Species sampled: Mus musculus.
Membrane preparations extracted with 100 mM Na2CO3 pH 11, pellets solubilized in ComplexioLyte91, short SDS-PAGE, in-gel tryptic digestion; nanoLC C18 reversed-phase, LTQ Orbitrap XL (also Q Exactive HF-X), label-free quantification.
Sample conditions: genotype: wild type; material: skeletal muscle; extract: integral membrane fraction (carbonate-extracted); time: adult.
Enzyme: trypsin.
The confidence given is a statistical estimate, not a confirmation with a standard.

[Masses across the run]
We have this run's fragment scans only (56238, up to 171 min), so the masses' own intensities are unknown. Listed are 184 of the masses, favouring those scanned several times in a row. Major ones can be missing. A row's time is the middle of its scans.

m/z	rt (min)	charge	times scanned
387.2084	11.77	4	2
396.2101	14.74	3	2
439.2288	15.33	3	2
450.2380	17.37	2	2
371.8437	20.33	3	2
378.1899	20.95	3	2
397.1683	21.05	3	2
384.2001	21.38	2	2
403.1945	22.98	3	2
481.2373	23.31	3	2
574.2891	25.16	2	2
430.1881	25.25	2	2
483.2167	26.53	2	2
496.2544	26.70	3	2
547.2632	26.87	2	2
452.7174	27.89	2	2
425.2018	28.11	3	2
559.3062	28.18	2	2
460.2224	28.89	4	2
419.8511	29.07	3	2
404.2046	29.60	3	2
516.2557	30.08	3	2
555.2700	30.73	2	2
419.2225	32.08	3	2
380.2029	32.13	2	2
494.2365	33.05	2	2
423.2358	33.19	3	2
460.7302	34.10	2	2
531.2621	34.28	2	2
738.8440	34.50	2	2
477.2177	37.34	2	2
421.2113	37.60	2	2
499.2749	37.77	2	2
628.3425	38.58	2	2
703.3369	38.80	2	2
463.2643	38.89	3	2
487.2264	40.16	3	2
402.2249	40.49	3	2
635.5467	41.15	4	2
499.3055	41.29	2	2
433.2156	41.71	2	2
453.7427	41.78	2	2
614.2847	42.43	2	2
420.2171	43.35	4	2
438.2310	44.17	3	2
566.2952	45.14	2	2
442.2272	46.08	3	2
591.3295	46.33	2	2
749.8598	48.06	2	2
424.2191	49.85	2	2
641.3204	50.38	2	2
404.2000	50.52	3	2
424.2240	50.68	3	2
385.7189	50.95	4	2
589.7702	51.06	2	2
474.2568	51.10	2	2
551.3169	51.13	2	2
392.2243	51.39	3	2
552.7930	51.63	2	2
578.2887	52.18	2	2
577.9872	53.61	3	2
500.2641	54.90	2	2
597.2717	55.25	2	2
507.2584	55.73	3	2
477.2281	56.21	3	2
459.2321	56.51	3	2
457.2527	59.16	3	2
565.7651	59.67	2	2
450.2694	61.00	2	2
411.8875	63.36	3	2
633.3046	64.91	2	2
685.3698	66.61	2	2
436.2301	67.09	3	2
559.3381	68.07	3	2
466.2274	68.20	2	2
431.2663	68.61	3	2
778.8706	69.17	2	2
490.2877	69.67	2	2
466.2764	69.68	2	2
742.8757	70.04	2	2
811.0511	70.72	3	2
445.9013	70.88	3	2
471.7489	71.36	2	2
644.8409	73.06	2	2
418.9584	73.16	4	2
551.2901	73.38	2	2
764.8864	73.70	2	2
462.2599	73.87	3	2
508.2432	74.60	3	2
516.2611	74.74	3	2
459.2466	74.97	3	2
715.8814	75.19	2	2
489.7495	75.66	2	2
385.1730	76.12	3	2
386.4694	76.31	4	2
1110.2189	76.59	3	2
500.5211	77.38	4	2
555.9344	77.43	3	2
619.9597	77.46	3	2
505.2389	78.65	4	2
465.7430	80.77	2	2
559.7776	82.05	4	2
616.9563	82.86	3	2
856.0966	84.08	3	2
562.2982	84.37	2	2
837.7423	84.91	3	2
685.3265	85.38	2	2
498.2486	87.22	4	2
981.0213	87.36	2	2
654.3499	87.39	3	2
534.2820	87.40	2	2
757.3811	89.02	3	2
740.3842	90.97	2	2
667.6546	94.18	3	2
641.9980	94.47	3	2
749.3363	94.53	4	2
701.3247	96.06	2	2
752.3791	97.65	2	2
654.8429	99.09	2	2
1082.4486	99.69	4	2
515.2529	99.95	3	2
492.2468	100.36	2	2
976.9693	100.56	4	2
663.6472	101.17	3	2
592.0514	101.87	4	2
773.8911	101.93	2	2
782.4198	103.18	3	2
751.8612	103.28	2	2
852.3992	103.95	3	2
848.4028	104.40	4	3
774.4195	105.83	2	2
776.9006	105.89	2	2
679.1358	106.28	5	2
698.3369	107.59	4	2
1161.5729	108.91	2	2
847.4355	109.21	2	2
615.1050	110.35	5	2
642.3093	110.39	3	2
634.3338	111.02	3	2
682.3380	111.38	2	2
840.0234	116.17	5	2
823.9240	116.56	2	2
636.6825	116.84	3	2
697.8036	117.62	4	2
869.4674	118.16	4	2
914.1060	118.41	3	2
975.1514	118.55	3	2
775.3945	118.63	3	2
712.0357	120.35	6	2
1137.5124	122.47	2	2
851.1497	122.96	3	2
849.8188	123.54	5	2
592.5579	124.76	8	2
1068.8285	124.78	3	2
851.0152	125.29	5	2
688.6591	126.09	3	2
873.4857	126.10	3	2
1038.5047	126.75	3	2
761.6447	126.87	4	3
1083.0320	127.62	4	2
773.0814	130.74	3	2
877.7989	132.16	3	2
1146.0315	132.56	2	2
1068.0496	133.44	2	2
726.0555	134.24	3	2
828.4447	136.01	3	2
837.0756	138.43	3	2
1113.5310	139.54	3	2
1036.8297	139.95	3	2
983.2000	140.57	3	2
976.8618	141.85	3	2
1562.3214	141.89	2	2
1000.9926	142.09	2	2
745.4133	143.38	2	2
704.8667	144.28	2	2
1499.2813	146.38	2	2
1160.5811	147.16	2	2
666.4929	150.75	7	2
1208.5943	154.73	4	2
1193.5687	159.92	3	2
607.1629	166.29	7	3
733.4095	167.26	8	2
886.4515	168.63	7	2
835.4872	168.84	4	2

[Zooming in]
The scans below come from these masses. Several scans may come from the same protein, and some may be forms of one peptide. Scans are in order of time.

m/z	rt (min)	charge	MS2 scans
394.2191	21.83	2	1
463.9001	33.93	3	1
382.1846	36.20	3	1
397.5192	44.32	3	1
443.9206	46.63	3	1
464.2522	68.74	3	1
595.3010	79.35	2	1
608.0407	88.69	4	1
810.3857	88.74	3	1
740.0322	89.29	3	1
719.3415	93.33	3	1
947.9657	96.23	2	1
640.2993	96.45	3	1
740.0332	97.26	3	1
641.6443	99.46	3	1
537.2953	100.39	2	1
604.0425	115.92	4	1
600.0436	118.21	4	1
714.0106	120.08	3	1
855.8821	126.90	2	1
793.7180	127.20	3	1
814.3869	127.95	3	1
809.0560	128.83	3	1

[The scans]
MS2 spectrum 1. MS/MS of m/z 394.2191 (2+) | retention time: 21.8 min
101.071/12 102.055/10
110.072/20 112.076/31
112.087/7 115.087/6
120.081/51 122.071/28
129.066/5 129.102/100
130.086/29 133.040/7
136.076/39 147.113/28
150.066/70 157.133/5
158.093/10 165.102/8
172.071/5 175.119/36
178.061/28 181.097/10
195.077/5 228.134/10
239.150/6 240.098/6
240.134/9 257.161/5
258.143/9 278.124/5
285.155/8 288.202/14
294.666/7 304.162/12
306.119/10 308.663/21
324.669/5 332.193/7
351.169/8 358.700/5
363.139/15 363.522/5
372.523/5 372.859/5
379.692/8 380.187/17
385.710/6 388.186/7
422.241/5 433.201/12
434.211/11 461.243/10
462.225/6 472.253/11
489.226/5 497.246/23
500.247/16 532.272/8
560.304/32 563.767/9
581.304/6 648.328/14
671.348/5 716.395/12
Putative peptide: AK[+27.9949]GNLEK
Probability: 0.75
Other possibilities: [+27.9949]-AKGNLEK (0.10)
The site of the modification is ambiguous.
Matched peaks (top candidate): 147.113 y1, 560.304 y5, 716.395 y6, 358.700 y6^2, 228.134 b2, 285.155 b3, 129.102 y1-H2O, 130.086 y1-NH3, 258.143 y2-H2O, 257.161 a3, 385.710 parent-NH3^2, 102.055 imm. E

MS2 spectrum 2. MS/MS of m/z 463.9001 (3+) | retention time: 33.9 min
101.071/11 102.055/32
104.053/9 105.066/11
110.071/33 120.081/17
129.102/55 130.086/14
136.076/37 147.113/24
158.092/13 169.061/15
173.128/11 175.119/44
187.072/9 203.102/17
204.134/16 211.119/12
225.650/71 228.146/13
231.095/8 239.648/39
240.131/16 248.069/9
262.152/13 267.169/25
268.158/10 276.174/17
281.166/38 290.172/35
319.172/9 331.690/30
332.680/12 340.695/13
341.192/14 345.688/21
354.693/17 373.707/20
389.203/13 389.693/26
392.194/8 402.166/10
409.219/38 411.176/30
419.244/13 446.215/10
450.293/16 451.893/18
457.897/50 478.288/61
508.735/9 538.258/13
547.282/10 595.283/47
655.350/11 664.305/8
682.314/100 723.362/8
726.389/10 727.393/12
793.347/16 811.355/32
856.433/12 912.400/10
Putative peptide: ARLHTESGEFSR
Probability: 0.99
Matched peaks: 175.119 y1, 262.152 y2, 409.219 y3, 538.258 y4, 595.283 y5, 682.314 y6, 811.355 y7, 912.400 y8, 228.146 b2, 478.288 b4, 239.648 b4^2, 290.172 b5^2, 354.693 b6^2, 158.092 y1-NH3, 392.194 y3-NH3, 664.305 y6-H2O, 793.347 y7-H2O, 211.119 b2-NH3, 281.166 b5-H2O^2, 345.688 b6-H2O^2, 389.203 b7-H2O^2, 389.693 b7-NH3^2, 450.293 a4, 457.897 parent-H2O^3, 169.061 int. GE-H2O, 187.072 int. GE, 203.102 int. TE-CO, 231.095 int. TE, 102.055 imm. E, 110.071 imm. H, 120.081 imm. F

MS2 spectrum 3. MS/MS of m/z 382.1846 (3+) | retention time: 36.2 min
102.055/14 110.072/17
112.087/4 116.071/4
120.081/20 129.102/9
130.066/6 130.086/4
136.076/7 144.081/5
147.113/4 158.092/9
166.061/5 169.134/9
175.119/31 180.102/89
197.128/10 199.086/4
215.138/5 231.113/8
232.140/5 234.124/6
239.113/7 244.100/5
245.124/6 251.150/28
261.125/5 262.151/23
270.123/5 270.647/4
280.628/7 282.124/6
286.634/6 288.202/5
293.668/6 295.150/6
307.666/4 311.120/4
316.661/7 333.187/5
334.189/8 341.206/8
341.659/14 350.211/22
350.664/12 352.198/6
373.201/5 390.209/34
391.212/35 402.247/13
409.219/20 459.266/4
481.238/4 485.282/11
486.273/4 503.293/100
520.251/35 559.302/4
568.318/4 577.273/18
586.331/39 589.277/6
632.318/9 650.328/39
Relative to scan 2, this peptide measures about 245.15 Da lighter. The peaks in common include scan 2's y1, y2 and y3.
Putative peptide: LHTESGE[-18.0106]FSR
Probability: 0.85
Matched peaks: 175.119 y1, 262.151 y2, 409.219 y3, 520.251 y4, 577.273 y5, 251.150 b2, 352.198 b3, 481.238 b4, 158.092 y1-NH3, 245.124 y2-NH3, 391.212 y3-H2O, 280.628 y5-NH3^2, 334.189 b3-H2O, 102.055 imm. E, 110.072 imm. H, 112.087 imm. R-NH3, 120.081 imm. F

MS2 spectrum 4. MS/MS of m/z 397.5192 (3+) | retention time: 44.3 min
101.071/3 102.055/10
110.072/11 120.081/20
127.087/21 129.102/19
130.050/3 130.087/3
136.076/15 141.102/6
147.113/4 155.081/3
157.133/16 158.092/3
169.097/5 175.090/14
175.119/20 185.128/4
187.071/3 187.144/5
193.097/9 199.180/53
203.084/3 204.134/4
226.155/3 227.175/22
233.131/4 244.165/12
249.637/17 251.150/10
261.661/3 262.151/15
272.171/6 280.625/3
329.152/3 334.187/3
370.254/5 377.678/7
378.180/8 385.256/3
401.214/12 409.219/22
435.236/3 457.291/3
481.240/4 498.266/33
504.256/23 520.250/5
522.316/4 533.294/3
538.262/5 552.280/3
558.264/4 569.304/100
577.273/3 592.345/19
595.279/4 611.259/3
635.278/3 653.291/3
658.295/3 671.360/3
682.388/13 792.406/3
Relative to scan 3, the neutral mass is about 46.00 Da heavier. The peaks in common include that scan's b2, b4, y1, y2 and y3.
Putative peptide: LHTES[+27.9949]GEFSR
Probability: 0.85
Matched peaks: 175.119 y1, 262.151 y2, 409.219 y3, 538.262 y4, 595.279 y5, 251.150 b2, 481.240 b4, 653.291 b6, 158.092 y1-NH3, 520.250 y4-H2O, 577.273 y5-H2O, 334.187 b3-H2O, 635.278 b6-H2O, 102.055 imm. E, 110.072 imm. H, 120.081 imm. F

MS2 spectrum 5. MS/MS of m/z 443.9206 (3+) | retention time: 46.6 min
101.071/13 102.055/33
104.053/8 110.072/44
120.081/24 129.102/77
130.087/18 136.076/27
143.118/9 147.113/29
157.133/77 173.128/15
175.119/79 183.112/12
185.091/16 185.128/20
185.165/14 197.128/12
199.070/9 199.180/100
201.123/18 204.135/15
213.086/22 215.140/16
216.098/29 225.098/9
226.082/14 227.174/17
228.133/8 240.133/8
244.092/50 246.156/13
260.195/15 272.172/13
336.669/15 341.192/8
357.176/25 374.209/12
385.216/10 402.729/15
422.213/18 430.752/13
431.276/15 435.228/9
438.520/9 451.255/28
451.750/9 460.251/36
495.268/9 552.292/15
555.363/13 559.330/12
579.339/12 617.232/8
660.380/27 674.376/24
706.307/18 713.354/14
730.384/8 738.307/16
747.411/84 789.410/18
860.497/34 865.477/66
Putative peptide: LINELSTQK[+57.0215]AR
Probability: 0.90
Matched peaks: 175.119 y1, 246.156 y2, 431.276 y3, 559.330 y4, 660.380 y5, 747.411 y6, 374.209 y6^2, 860.497 y7, 430.752 y7^2, 495.268 y8^2, 552.292 y9^2, 227.174 b2, 730.384 y6-NH3, 199.180 a2, 357.176 int. INE, 101.071 imm. Q, 102.055 imm. E

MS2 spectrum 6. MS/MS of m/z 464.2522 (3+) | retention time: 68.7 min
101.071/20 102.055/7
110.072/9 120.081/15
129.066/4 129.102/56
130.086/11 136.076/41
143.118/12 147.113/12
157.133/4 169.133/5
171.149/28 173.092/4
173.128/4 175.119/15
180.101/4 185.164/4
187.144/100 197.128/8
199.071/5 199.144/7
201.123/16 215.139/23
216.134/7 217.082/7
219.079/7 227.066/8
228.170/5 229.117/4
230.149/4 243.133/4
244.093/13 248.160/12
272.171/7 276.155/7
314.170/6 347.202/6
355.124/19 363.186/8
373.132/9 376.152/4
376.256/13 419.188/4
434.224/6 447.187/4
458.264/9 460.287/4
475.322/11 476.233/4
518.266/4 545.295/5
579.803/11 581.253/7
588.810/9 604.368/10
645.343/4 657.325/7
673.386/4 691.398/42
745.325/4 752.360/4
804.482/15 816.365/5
Putative peptide: TLEDQLSEVKTK
Probability: 0.99
Matched peaks: 147.113 y1, 248.160 y2, 376.256 y3, 475.322 y4, 604.368 y5, 691.398 y6, 804.482 y7, 588.810 y10^2, 215.139 b2, 129.102 y1-H2O, 130.086 y1-NH3, 230.149 y2-H2O, 673.386 y6-H2O, 458.264 y8-NH3^2, 579.803 y10-H2O^2, 197.128 b2-H2O, 187.144 a2, 173.128 int. LS-CO, 199.071 int. SE-H2O, 201.123 int. LS, 217.082 int. SE, 228.170 int. VK, 229.117 int. EV, 243.133 int. LE, 244.093 int. DQ, 355.124 int. EDQ-H2O, 373.132 int. EDQ, 101.071 imm. Q, 102.055 imm. E

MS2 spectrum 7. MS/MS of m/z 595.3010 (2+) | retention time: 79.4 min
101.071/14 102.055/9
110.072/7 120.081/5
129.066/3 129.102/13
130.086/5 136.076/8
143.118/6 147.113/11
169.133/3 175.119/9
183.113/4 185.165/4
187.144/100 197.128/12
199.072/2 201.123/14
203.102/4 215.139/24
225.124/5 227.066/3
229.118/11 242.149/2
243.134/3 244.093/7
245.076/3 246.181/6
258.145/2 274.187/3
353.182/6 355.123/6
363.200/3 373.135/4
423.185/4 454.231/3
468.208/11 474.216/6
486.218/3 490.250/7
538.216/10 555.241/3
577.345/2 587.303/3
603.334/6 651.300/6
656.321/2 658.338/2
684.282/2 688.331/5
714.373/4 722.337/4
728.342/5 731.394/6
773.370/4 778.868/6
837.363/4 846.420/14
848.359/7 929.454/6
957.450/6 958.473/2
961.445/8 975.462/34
Relative to scan 6, the neutral mass is about 201.15 Da lighter. The peaks in common include that scan's b2 and y1. Moved by the same mass: that scan's y6 to 490.250 (y4 here), y7 to 603.334 (y5 here).
Putative peptide: TLEDQLS[+27.9949]EVK
Probability: 0.90
Matched peaks: 147.113 y1, 246.181 y2, 490.250 y4, 603.334 y5, 731.394 y6, 846.420 y7, 975.462 y8, 215.139 b2, 129.102 y1-H2O, 130.086 y1-NH3, 714.373 y6-NH3, 957.450 y8-H2O, 197.128 b2-H2O, 187.144 a2, 201.123 int. LS[+27.9949]-CO, 225.124 int. LE-H2O, 227.066 int. ED-H2O, 229.118 int. LS[+27.9949], 242.149 int. QL, 243.134 int. LE, 244.093 int. DQ, 245.076 int. ED, 355.123 int. EDQ-H2O, 373.135 int. EDQ, 486.218 int. LEDQ, 101.071 imm. Q, 102.055 imm. E

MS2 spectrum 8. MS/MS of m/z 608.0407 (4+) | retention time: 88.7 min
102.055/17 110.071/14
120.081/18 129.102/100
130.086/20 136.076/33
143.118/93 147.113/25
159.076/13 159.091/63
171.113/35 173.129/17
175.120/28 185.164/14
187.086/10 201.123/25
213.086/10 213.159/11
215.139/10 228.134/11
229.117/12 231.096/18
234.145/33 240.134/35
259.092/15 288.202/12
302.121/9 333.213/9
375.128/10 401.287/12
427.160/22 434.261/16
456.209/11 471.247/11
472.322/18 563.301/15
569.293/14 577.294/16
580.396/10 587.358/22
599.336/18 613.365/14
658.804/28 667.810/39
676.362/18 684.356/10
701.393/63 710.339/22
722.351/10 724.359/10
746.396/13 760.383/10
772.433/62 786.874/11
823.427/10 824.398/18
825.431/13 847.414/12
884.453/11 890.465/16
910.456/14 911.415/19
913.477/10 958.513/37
Putative peptide: EKSELKM[+15.9949]EIDDLASNM[+15.9949]ETVSK
Probability: 0.90
Matched peaks: 147.113 y1, 234.145 y2, 333.213 y3, 434.261 y4, 563.301 y5, 710.339 y6, 911.415 y8, 456.209 y8^2, 667.810 b11^2, 724.359 b12^2, 129.102 y1-H2O, 130.086 y1-NH3, 760.383 y7-CH4SO, 847.414 y8-CH4SO, 240.134 b2-H2O, 569.293 b5-H2O, 658.804 b11-H2O^2, 102.055 a1

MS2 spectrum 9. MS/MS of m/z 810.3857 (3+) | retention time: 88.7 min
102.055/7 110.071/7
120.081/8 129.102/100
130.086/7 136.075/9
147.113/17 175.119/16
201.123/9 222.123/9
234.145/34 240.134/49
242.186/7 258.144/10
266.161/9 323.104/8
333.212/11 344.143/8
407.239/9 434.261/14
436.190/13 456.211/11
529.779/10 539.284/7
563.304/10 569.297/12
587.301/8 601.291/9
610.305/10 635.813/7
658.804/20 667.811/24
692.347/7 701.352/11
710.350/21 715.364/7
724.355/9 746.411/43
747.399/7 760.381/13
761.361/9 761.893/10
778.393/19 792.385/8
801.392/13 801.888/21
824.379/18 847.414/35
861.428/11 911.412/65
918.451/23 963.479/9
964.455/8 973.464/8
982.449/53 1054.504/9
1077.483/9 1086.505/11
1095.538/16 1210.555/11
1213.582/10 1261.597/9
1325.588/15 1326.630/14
Same neutral mass as scan 8, in a different charge state and at about the same time. Shared peaks include scan 8's b12^2, y1, y2, y3, y4, y5, y8 and y8^2.
Putative peptide: EKSELKM[+15.9949]EIDDLASNM[+15.9949]ETVSK
Probability: 0.99
Matched peaks: 147.113 y1, 234.145 y2, 333.212 y3, 434.261 y4, 563.304 y5, 824.379 y7, 911.412 y8, 456.211 y8^2, 982.449 y9, 1095.538 y10, 1210.555 y11, 1325.588 y12, 1086.505 y19^2, 258.144 b2, 587.301 b5, 667.811 b11^2, 724.355 b12^2, 129.102 y1-H2O, 130.086 y1-NH3, 760.381 y7-CH4SO, 847.414 y8-CH4SO, 918.451 y9-CH4SO, 1261.597 y12-CH4SO, 1054.504 y19-CH4SO^2, 240.134 b2-H2O, 569.297 b5-H2O, 973.464 b8-H2O, 601.291 b10-H2O^2, 658.804 b11-H2O^2, 102.055 a1, 201.123 int. TV, 242.186 int. LK, 344.143 int. IDD

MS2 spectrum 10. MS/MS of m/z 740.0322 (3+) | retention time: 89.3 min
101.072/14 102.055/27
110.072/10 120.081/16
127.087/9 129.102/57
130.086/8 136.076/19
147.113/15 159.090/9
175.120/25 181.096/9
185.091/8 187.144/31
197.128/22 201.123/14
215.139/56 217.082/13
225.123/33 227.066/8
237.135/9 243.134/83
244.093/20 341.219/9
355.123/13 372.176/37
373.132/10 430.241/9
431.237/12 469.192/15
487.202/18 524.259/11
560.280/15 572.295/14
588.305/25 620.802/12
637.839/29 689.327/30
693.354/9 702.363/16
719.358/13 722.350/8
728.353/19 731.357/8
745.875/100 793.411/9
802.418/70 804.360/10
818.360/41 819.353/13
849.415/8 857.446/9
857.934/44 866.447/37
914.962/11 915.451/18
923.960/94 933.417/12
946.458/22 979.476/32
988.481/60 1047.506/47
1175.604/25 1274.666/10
Putative peptide: [+27.9949]-TLEDQLSEVKTKEEEQQR
Probability: 0.70
Other possibilities: T[+27.9949]LEDQLSEVKTKEEEQQR (0.15)
The site of the modification is ambiguous.
Matched peaks (top candidate): 175.120 y1, 431.237 y3, 560.280 y4, 689.327 y5, 818.360 y6, 946.458 y7, 1047.506 y8, 524.259 y8^2, 1175.604 y9, 588.305 y9^2, 1274.666 y10, 637.839 y10^2, 702.363 y11^2, 745.875 y12^2, 802.418 y13^2, 866.447 y14^2, 923.960 y15^2, 988.481 y16^2, 243.134 b2, 372.176 b3, 487.202 b4, 728.353 b6, 693.354 y11-H2O^2, 793.411 y13-H2O^2, 857.446 y14-H2O^2, 857.934 y14-NH3^2, 914.962 y15-H2O^2, 915.451 y15-NH3^2, 979.476 y16-H2O^2, 225.123 b2-H2O, 469.192 b4-H2O, 102.055 a1, 215.139 a2, 201.123 int. LS, 217.082 int. SE, 244.093 int. DQ, 355.123 int. EDQ-H2O, 373.132 int. EDQ, 101.072 imm. Q

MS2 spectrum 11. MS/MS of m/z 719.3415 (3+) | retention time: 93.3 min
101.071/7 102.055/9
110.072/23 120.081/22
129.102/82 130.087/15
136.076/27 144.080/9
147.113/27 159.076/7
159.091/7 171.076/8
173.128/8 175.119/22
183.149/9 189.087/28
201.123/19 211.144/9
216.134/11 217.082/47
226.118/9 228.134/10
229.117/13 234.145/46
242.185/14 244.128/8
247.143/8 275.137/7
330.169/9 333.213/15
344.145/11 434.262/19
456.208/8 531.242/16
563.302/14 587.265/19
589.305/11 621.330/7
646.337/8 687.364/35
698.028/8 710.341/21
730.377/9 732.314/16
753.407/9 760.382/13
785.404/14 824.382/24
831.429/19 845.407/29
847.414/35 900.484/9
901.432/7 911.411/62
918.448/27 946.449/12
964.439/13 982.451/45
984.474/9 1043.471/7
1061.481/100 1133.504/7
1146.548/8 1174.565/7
Against scan 8, the neutral mass is about 273.13 Da lighter. Shared peaks include scan 8's y1, y2, y3, y4, y5, y6, y8 and y8^2. Moved by the same mass, divided by the ion's charge: scan 8's b11^2 to 531.242 (b9^2 here).
Putative peptide: SELKMEIDDLASNM[+15.9949]ETVSK
Probability: 0.99
Matched peaks: 147.113 y1, 234.145 y2, 333.213 y3, 434.262 y4, 563.302 y5, 710.341 y6, 824.382 y7, 911.411 y8, 456.208 y8^2, 982.451 y9, 217.082 b2, 330.169 b3, 589.305 b5, 831.429 b7, 946.449 b8, 1061.481 b9, 531.242 b9^2, 1174.565 b10, 129.102 y1-H2O, 130.087 y1-NH3, 216.134 y2-H2O, 646.337 y6-CH4SO, 760.382 y7-CH4SO, 847.414 y8-CH4SO, 918.448 y9-CH4SO, 964.439 y9-H2O, 1043.471 b9-H2O, 189.087 a2, 159.076 int. AS, 173.128 int. TV-CO, 201.123 int. TV, 229.117 int. ID, 242.185 int. LK, 344.145 int. IDD, 102.055 imm. E

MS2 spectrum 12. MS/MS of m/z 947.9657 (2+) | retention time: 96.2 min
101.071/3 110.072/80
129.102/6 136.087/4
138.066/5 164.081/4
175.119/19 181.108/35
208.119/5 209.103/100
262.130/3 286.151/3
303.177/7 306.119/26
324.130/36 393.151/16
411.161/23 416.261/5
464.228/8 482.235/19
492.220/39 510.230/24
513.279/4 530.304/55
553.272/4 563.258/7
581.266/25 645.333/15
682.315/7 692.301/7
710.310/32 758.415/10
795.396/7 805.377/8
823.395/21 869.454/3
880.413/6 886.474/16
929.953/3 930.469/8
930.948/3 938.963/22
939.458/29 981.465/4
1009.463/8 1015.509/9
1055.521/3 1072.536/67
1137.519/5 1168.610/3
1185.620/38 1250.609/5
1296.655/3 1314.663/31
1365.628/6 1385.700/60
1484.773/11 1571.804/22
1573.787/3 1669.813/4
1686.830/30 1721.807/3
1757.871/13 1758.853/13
Putative peptide: HADSVAELGEQIDNLQR
Probability: 0.99
Matched peaks: 175.119 y1, 303.177 y2, 416.261 y3, 530.304 y4, 645.333 y5, 758.415 y6, 886.474 y7, 1015.509 y8, 1072.536 y9, 1185.620 y10, 1314.663 y11, 1385.700 y12, 1484.773 y13, 1571.804 y14, 1686.830 y15, 1757.871 y16, 209.103 b2, 324.130 b3, 411.161 b4, 510.230 b5, 581.266 b6, 710.310 b7, 823.395 b8, 880.413 b9, 1009.463 b10, 1137.519 b11, 1250.609 b12, 1365.628 b13, 286.151 y2-NH3, 513.279 y4-NH3, 869.454 y7-NH3, 1296.655 y11-H2O, 1669.813 y15-NH3, 306.119 b3-H2O, 393.151 b4-H2O, 492.220 b5-H2O, 563.258 b6-H2O, 692.301 b7-H2O, 805.377 b8-H2O, 181.108 a2, 482.235 a5, 553.272 a6, 682.315 a7, 795.396 a8, 981.465 a10, 938.963 parent-H2O^2, 939.458 parent-NH3^2, 101.071 imm. Q, 110.072 imm. H

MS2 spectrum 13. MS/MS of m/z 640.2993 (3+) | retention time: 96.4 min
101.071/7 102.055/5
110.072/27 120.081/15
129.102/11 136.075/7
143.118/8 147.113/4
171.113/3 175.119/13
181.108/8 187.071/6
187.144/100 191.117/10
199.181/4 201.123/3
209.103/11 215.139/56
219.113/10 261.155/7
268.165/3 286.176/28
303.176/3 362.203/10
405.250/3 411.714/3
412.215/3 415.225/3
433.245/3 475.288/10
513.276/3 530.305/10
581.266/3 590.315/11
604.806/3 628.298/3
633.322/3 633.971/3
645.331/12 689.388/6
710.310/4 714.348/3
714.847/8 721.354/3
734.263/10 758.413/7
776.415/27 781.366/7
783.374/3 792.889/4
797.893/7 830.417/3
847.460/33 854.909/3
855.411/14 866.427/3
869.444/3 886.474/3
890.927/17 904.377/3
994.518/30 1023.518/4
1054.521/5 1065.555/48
Compared with scan 12, this peptide measures about 23.96 Da heavier. Recurring here: scan 12's b2, b6, y1, y2, y4, y5, y6 and y7. Shifted by that mass: that scan's b7 to 734.263, b9 to 904.377.
Putative peptide: HADSVAELGEQIDNLQR with an aluminium ion in place of three protons (+23.958 Da); the site is not settled
Probability: 0.90
Matched peaks: 175.119 y1, 303.176 y2, 530.305 y4, 645.331 y5, 758.413 y6, 886.474 y7, 209.103 b2, 581.266 b6, 734.263 b7, 904.377 b9, 513.276 y4-NH3, 628.298 y5-NH3, 869.444 y7-NH3, 1054.521 y9-H2O, 181.108 a2, 101.071 imm. Q, 102.055 imm. E, 110.072 imm. H

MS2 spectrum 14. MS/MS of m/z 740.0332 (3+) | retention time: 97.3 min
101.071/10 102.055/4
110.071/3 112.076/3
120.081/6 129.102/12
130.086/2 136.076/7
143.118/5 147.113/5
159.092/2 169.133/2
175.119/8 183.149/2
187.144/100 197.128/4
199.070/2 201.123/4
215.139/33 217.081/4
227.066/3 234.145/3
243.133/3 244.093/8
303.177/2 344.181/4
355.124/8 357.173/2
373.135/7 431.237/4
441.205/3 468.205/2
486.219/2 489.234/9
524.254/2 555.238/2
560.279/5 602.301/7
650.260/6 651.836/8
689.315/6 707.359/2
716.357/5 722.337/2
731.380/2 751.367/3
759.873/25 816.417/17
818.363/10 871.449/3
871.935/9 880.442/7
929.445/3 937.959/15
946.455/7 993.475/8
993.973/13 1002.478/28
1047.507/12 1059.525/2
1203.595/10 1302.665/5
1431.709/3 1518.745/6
Compared with scan 6, this peptide measures about 827.34 Da heavier. The peaks in common include scan 6's b2. Shifted by that mass, divided by the ion's charge: that scan's y3 to 1203.595 (y9 here), y4 to 1302.665 (y10 here), y5 to 1431.709 (y11 here), y6 to 1518.745 (y12 here), y10^2 to 1002.478 (y16^2 here).
Putative peptide: TLEDQLSEVK[+27.9949]TKEEEQQR
Probability: 0.90
Matched peaks: 175.119 y1, 303.177 y2, 431.237 y3, 560.279 y4, 689.315 y5, 818.363 y6, 946.455 y7, 1047.507 y8, 524.254 y8^2, 1203.595 y9, 602.301 y9^2, 1302.665 y10, 651.836 y10^2, 1431.709 y11, 716.357 y11^2, 1518.745 y12, 759.873 y12^2, 816.417 y13^2, 880.442 y14^2, 937.959 y15^2, 1002.478 y16^2, 215.139 b2, 344.181 b3, 707.359 y11-H2O^2, 871.935 y14-NH3^2, 993.475 y16-H2O^2, 993.973 y16-NH3^2, 197.128 b2-H2O, 187.144 a2, 199.070 int. SE-H2O, 201.123 int. LS, 217.081 int. SE, 243.133 int. LE, 244.093 int. DQ, 355.124 int. EDQ-H2O, 373.135 int. EDQ, 486.219 int. LEDQ, 101.071 imm. Q, 102.055 imm. E

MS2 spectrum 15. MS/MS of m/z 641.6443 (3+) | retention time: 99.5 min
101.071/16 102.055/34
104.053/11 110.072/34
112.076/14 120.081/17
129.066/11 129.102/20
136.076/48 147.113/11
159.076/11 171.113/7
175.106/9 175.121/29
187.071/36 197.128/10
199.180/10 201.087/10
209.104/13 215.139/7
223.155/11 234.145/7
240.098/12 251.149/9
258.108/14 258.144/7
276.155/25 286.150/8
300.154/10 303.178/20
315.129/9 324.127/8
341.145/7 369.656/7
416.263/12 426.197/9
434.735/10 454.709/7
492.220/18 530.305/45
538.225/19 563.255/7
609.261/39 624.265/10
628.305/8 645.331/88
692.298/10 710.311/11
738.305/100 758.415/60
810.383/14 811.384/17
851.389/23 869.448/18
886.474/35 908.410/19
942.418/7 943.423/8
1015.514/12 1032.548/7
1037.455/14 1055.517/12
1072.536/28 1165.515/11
Compared with scan 12, the neutral mass is about 27.99 Da heavier. Recurring here: that scan's y2, y3, y4, y5, y6, y7, y8 and y9. Moved by the same mass: that scan's b5 to 538.225, b6 to 609.261, b7 to 738.305, b8 to 851.389, b9 to 908.410.
Putative peptide: HADS[+27.9949]VAELGEQIDNLQR
Probability: 0.85
Matched peaks: 175.121 y1, 303.178 y2, 416.263 y3, 530.305 y4, 645.331 y5, 758.415 y6, 886.474 y7, 1015.514 y8, 1072.536 y9, 209.104 b2, 324.127 b3, 538.225 b5, 609.261 b6, 738.305 b7, 369.656 b7^2, 851.389 b8, 426.197 b8^2, 908.410 b9, 454.709 b9^2, 1037.455 b10, 1165.515 b11, 286.150 y2-NH3, 628.305 y5-NH3, 869.448 y7-NH3, 434.735 y7-H2O^2, 1055.517 y9-NH3, 710.311 a7, 159.076 int. AD-CO, 171.113 int. VA, 187.071 int. AD, 201.087 int. AE, 240.098 int. EQ-H2O, 258.108 int. EQ, 300.154 int. VAE, 315.129 int. GEQ, 101.071 imm. Q, 102.055 imm. E, 110.072 imm. H

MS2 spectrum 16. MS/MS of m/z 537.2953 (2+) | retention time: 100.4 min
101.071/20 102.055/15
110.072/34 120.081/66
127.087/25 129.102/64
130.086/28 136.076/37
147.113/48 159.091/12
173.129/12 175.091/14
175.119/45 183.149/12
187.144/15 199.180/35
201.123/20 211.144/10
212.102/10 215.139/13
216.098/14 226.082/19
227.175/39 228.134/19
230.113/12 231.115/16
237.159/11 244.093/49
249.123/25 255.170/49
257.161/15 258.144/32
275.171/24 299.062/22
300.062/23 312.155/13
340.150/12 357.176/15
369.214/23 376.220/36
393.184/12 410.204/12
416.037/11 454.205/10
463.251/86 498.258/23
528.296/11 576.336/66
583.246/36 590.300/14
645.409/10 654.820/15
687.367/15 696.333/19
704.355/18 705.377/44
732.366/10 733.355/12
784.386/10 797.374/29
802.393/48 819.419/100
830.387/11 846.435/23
Putative peptide: [+27.9949]-LINELSTQK
Probability: 0.90
Matched peaks: 147.113 y1, 275.171 y2, 376.220 y3, 463.251 y4, 576.336 y5, 705.377 y6, 819.419 y7, 255.170 b2, 369.214 b3, 498.258 b4, 129.102 y1-H2O, 130.086 y1-NH3, 257.161 y2-H2O, 258.144 y2-NH3, 687.367 y6-H2O, 802.393 y7-NH3, 237.159 b2-H2O, 227.175 a2, 528.296 parent-H2O^2, 173.129 int. LS-CO, 201.123 int. LS, 212.102 int. TQ-H2O, 216.098 int. NE-CO, 226.082 int. NE-H2O, 228.134 int. IN, 230.113 int. TQ, 244.093 int. NE, 357.176 int. INE, 101.071 imm. Q, 102.055 imm. E

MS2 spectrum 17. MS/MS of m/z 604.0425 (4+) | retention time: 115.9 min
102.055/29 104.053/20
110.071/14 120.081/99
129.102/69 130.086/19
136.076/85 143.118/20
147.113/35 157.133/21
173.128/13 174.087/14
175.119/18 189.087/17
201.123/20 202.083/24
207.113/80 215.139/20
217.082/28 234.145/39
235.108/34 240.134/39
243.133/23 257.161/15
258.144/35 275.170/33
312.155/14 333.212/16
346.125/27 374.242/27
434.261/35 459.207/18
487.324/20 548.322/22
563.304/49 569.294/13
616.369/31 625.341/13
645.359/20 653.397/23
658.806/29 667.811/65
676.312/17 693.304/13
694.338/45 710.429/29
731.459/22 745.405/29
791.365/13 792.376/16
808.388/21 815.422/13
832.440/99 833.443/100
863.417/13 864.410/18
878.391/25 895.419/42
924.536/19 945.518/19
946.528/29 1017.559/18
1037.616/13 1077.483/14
Relative to scan 8, this peptide measures about 15.99 Da lighter. Recurring here: that scan's b11^2, y1, y2, y3, y4 and y5. Shifted by that mass: scan 8's y6 to 694.338, y8 to 895.419.
Putative peptide: EKSELKM[+15.9949]EIDDLASNMETVSK
Probability: 0.99
Matched peaks: 147.113 y1, 234.145 y2, 333.212 y3, 434.261 y4, 563.304 y5, 694.338 y6, 808.388 y7, 895.419 y8, 258.144 b2, 667.811 b11^2, 129.102 y1-H2O, 130.086 y1-NH3, 791.365 y7-NH3, 878.391 y8-NH3, 240.134 b2-H2O, 569.294 b5-H2O, 658.806 b11-H2O^2, 102.055 a1, 104.053 imm. M

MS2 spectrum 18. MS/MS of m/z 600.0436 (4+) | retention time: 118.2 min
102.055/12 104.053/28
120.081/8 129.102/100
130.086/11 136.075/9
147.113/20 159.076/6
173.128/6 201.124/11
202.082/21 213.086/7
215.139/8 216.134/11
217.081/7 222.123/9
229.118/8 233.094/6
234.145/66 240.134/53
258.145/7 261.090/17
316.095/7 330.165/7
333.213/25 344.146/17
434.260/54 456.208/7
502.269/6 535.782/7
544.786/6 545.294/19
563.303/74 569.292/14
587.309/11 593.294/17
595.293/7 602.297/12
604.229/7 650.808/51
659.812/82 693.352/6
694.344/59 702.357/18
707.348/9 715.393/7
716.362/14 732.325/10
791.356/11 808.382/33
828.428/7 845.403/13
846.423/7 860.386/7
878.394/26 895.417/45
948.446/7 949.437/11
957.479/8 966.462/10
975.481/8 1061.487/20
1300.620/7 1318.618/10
Compared with scan 17, the neutral mass is about 16.00 Da lighter. Shared peaks include scan 17's y1, y2, y3, y4, y5, y6, y7 and y8. Moved by the same mass, divided by the ion's charge: that scan's b11^2 to 659.812.
Putative peptide: EKSELKMEIDDLASNMETVSK
Probability: 0.99
Matched peaks: 147.113 y1, 234.145 y2, 333.213 y3, 434.260 y4, 563.303 y5, 694.344 y6, 808.382 y7, 895.417 y8, 966.462 y9, 258.145 b2, 587.309 b5, 715.393 b6, 975.481 b8, 544.786 b9^2, 602.297 b10^2, 1318.618 b11, 659.812 b11^2, 129.102 y1-H2O, 130.086 y1-NH3, 216.134 y2-H2O, 545.294 y5-H2O, 791.356 y7-NH3, 878.394 y8-NH3, 948.446 y9-H2O, 949.437 y9-NH3, 240.134 b2-H2O, 456.208 b4-H2O, 569.292 b5-H2O, 828.428 b7-H2O, 957.479 b8-H2O, 535.782 b9-H2O^2, 593.294 b10-H2O^2, 650.808 b11-H2O^2, 707.348 b12-H2O^2, 102.055 a1, 159.076 int. AS, 173.128 int. TV-CO, 201.124 int. TV, 202.082 int. SN, 217.081 int. SE, 229.118 int. ID, 233.094 int. ME-CO, 261.090 int. ME, 330.165 int. SEL, 344.146 int. IDD, 502.269 int. ELKM, 104.053 imm. M

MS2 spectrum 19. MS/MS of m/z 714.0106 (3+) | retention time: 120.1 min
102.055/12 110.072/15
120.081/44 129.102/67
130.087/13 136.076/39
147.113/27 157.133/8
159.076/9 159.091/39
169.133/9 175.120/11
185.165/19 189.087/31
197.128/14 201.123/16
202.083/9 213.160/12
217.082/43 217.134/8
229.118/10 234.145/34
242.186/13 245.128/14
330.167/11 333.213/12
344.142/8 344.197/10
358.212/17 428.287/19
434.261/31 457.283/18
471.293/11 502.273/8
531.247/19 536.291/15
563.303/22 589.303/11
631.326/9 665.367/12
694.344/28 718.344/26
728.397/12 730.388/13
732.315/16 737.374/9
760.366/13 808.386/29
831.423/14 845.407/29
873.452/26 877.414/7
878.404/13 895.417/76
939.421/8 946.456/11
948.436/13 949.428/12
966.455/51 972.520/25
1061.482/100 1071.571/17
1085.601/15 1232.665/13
Against scan 11, the neutral mass is about 15.99 Da lighter. The peaks in common include that scan's b8, b9, b9^2, y1, y2, y3, y4 and y5. Moved by the same mass: scan 11's y6 to 694.344, y7 to 808.386, y8 to 895.417, y9 to 966.455.
Putative peptide: SELKMEIDDLASNMETVSK
Probability: 0.99
Matched peaks: 147.113 y1, 234.145 y2, 333.213 y3, 434.261 y4, 563.303 y5, 694.344 y6, 808.386 y7, 895.417 y8, 966.455 y9, 217.082 b2, 330.167 b3, 589.303 b5, 718.344 b6, 831.423 b7, 946.456 b8, 1061.482 b9, 531.247 b9^2, 129.102 y1-H2O, 130.087 y1-NH3, 877.414 y8-H2O, 948.436 y9-H2O, 949.428 y9-NH3, 189.087 a2, 159.076 int. AS, 201.123 int. TV, 202.083 int. SN, 229.118 int. ID, 242.186 int. LK, 502.273 int. ELKM, 102.055 imm. E
Probably co-isolated: VPFLVLEC[+57.0215]PNLK, 2+, precursor 714.90. Ions: 197.128 b2, 344.197 b3, 457.283 b4, 471.293 y4, 631.326 y5, 760.366 y6, 873.452 y7, 972.520 y8, 1085.601 y9, 1232.665 y10

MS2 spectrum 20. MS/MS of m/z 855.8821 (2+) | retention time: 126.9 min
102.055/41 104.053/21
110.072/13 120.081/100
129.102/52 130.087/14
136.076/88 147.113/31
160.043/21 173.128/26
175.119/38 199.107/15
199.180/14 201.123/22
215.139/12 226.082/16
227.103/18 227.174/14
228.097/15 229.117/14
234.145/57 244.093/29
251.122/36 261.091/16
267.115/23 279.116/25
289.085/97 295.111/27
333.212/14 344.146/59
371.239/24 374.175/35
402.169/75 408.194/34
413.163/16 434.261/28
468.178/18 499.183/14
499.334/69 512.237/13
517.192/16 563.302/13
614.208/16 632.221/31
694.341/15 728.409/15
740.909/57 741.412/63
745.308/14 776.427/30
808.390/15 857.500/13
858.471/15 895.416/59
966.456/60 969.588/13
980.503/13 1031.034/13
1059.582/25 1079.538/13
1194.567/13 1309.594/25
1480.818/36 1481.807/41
Against scan 19, this peptide measures about 429.26 Da lighter. Shared peaks include scan 19's y2, y3, y4, y5, y6, y7, y8 and y9. Moved by the same mass: that scan's b5 to 160.043 (b1 here), b6 to 289.085 (b2 here), b7 to 402.169 (b3 here), b8 to 517.192 (b4 here), b9 to 632.221 (b5 here).
Putative peptide: [+27.9949]-MEIDDLASNMETVSK
Probability: 0.85
Matched peaks: 147.113 y1, 234.145 y2, 333.212 y3, 434.261 y4, 563.302 y5, 694.341 y6, 808.390 y7, 895.416 y8, 966.456 y9, 1079.538 y10, 1194.567 y11, 1309.594 y12, 160.043 b1, 289.085 b2, 402.169 b3, 517.192 b4, 632.221 b5, 745.308 b6, 129.102 y1-H2O, 130.087 y1-NH3, 499.183 b4-H2O, 614.208 b5-H2O, 261.091 a2, 374.175 a3, 344.146 int. IDD, 102.055 imm. E, 104.053 imm. M

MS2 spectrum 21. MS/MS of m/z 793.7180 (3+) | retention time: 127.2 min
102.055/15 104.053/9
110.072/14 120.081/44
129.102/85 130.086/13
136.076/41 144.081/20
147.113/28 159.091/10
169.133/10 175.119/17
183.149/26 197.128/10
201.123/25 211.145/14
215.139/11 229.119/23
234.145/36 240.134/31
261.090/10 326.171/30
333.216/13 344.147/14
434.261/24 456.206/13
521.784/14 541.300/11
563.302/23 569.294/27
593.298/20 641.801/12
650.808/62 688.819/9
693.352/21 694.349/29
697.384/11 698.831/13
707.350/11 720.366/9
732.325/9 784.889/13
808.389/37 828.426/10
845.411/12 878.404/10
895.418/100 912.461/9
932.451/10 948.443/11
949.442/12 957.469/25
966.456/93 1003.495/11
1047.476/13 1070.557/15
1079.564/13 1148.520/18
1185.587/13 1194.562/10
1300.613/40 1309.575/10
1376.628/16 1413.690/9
Putative peptide: EKS[-18.0106]ELKMEIDDLASNMETVSK
Probability: 0.20
Other possibilities: EKSELKME[-18.0106]IDDLASNMETVSK (0.20); EKSE[-18.0106]LKMEIDDLASNMETVSK (0.20); EKSELKMEID[-18.0106]DLASNMETVSK (0.15)
The site of the modification is ambiguous.
Matched peaks (top candidate): 147.113 y1, 234.145 y2, 333.216 y3, 434.261 y4, 563.302 y5, 694.349 y6, 808.389 y7, 895.418 y8, 966.456 y9, 1194.562 y11, 1309.575 y12, 456.206 b4, 569.294 b5, 697.384 b6, 828.426 b7, 957.469 b8, 1070.557 b9, 1185.587 b10, 593.298 b10^2, 1300.613 b11, 650.808 b11^2, 1413.690 b12, 707.350 b12^2, 129.102 y1-H2O, 130.086 y1-NH3, 878.404 y8-NH3, 948.443 y9-H2O, 949.442 y9-NH3, 240.134 b2-H2O, 641.801 b11-H2O^2, 698.831 b12-NH3^2, 102.055 a1, 541.300 a5, 201.123 int. TV, 229.119 int. ID, 261.090 int. ME, 344.147 int. IDD, 104.053 imm. M

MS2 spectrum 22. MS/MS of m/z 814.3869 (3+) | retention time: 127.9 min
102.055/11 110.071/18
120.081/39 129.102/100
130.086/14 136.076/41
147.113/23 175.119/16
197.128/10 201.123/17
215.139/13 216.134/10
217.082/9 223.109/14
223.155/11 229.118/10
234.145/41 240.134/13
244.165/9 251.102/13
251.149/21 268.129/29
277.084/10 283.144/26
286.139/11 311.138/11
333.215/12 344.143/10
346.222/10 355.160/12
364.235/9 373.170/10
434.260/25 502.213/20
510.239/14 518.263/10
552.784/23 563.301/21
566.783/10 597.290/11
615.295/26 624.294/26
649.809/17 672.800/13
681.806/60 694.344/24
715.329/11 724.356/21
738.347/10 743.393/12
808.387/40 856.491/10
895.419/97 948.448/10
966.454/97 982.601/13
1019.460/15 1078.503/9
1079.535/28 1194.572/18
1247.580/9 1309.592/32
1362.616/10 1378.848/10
Against scan 9, this peptide measures about 12.00 Da heavier. The peaks in common include scan 9's y1, y2, y3, y4 and y5.
Putative peptide: [+27.9949]-EKSELKM[+15.9949]EIDDLASNMETVSK
Probability: 0.85
Matched peaks: 147.113 y1, 234.145 y2, 333.215 y3, 434.260 y4, 563.301 y5, 694.344 y6, 808.387 y7, 895.419 y8, 966.454 y9, 1079.535 y10, 1194.572 y11, 1309.592 y12, 1078.503 y19^2, 286.139 b2, 373.170 b3, 502.213 b4, 615.295 b5, 743.393 b6, 1019.460 b8, 510.239 b8^2, 566.783 b9^2, 1247.580 b10, 624.294 b10^2, 1362.616 b11, 681.806 b11^2, 738.347 b12^2, 129.102 y1-H2O, 130.086 y1-NH3, 216.134 y2-H2O, 948.448 y9-H2O, 268.129 b2-H2O, 355.160 b3-H2O, 597.290 b5-H2O, 672.800 b11-H2O^2, 201.123 int. TV, 217.082 int. SE, 229.118 int. ID, 277.084 int. M[+15.9949]E, 344.143 int. IDD, 518.263 int. ELKM[+15.9949], 102.055 imm. E

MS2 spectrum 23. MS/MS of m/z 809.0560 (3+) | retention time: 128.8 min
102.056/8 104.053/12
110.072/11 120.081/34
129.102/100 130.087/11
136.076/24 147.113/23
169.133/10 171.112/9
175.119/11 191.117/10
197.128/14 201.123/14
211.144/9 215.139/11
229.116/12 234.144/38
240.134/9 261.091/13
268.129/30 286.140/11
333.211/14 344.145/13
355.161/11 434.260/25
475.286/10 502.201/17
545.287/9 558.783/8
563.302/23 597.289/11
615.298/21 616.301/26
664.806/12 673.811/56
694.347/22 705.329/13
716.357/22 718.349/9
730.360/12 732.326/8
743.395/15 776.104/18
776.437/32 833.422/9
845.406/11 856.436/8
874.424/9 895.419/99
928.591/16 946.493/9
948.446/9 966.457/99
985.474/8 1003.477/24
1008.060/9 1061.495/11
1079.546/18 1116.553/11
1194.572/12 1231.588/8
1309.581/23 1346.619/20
Compared with scan 22, the neutral mass is about 15.99 Da lighter. Shared peaks include scan 22's y4, y5, y6, y8, y9, y10, y11 and y12. Moved by the same mass, divided by the ion's charge: that scan's b8 to 1003.477, b9^2 to 558.783, b10 to 1231.588, b10^2 to 616.301, b11 to 1346.619.
Putative peptide: [+27.9949]-EKSELKMEIDDLASNMETVSK
Probability: 0.80
Other possibilities: EK[+27.9949]SELKMEIDDLASNMETVSK (0.05)
The site of the modification is ambiguous.
Matched peaks (top candidate): 147.113 y1, 234.144 y2, 333.211 y3, 434.260 y4, 563.302 y5, 694.347 y6, 895.419 y8, 966.457 y9, 1079.546 y10, 1194.572 y11, 1309.581 y12, 286.140 b2, 615.298 b5, 743.395 b6, 874.424 b7, 1003.477 b8, 1116.553 b9, 558.783 b9^2, 1231.588 b10, 616.301 b10^2, 1346.619 b11, 673.811 b11^2, 730.360 b12^2, 129.102 y1-H2O, 130.087 y1-NH3, 545.287 y5-H2O, 948.446 y9-H2O, 1061.495 y19-H2O^2, 268.129 b2-H2O, 355.161 b3-H2O, 597.289 b5-H2O, 985.474 b8-H2O, 664.806 b11-H2O^2, 201.123 int. TV, 229.116 int. ID, 261.091 int. ME, 344.145 int. IDD, 102.056 imm. E, 104.053 imm. M

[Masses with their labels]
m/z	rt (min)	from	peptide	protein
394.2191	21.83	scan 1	AK[+27.9949]GNLEK (site uncertain)	Myh4 (or a close relative)
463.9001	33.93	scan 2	ARLHTESGEFSR	Myh4
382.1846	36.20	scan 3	LHTESGE[-18.0106]FSR	Myh4
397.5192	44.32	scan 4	LHTES[+27.9949]GEFSR	Myh4
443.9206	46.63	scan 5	LINELSTQK[+57.0215]AR	Myh4
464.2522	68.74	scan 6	TLEDQLSEVKTK	Myh4
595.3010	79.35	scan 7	TLEDQLS[+27.9949]EVK	Myh4
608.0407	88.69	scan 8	EKSELKM[+15.9949]EIDDLASNM[+15.9949]ETVSK	Myh4
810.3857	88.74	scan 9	EKSELKM[+15.9949]EIDDLASNM[+15.9949]ETVSK	Myh4
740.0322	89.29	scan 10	[+27.9949]-TLEDQLSEVKTKEEEQQR (site uncertain)	Myh4
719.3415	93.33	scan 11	SELKMEIDDLASNM[+15.9949]ETVSK	Myh4
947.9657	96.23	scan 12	HADSVAELGEQIDNLQR	Myh4 (or a close relative)
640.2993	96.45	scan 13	HADSVAELGEQIDNLQR + an aluminium ion in place of three protons (+23.958 Da) (site open)	Myh4 (or a close relative)
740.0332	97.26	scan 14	TLEDQLSEVK[+27.9949]TKEEEQQR	Myh4
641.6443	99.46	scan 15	HADS[+27.9949]VAELGEQIDNLQR	Myh4 (or a close relative)
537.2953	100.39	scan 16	[+27.9949]-LINELSTQK	Myh4
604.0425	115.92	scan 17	EKSELKM[+15.9949]EIDDLASNMETVSK	Myh4
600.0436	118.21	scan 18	EKSELKMEIDDLASNMETVSK	Myh4
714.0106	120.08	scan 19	SELKMEIDDLASNMETVSK	Myh4
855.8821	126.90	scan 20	[+27.9949]-MEIDDLASNMETVSK	Myh4
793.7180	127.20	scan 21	EKS[-18.0106]ELKMEIDDLASNMETVSK (only a guess)	Myh4, if the peptide is right
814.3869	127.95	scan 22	[+27.9949]-EKSELKM[+15.9949]EIDDLASNMETVSK	Myh4
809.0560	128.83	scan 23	[+27.9949]-EKSELKMEIDDLASNMETVSK (site uncertain)	Myh4

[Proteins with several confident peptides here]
- Scans 1, 2, 3, 4, 5, 6, 7, 8, 9, 10, 11, 12, 13, 14, 15, 16, 17, 18, 19, 20, 22 and 23: 12 peptides of Myosin-4 (Myh4, Q5SX39). These scans cover residues 1200-1216, 1224-1251 and 1255-1293 of its 1939 residues. 2 of the peptides could also come from a close relative. Scan 21 may belong here too.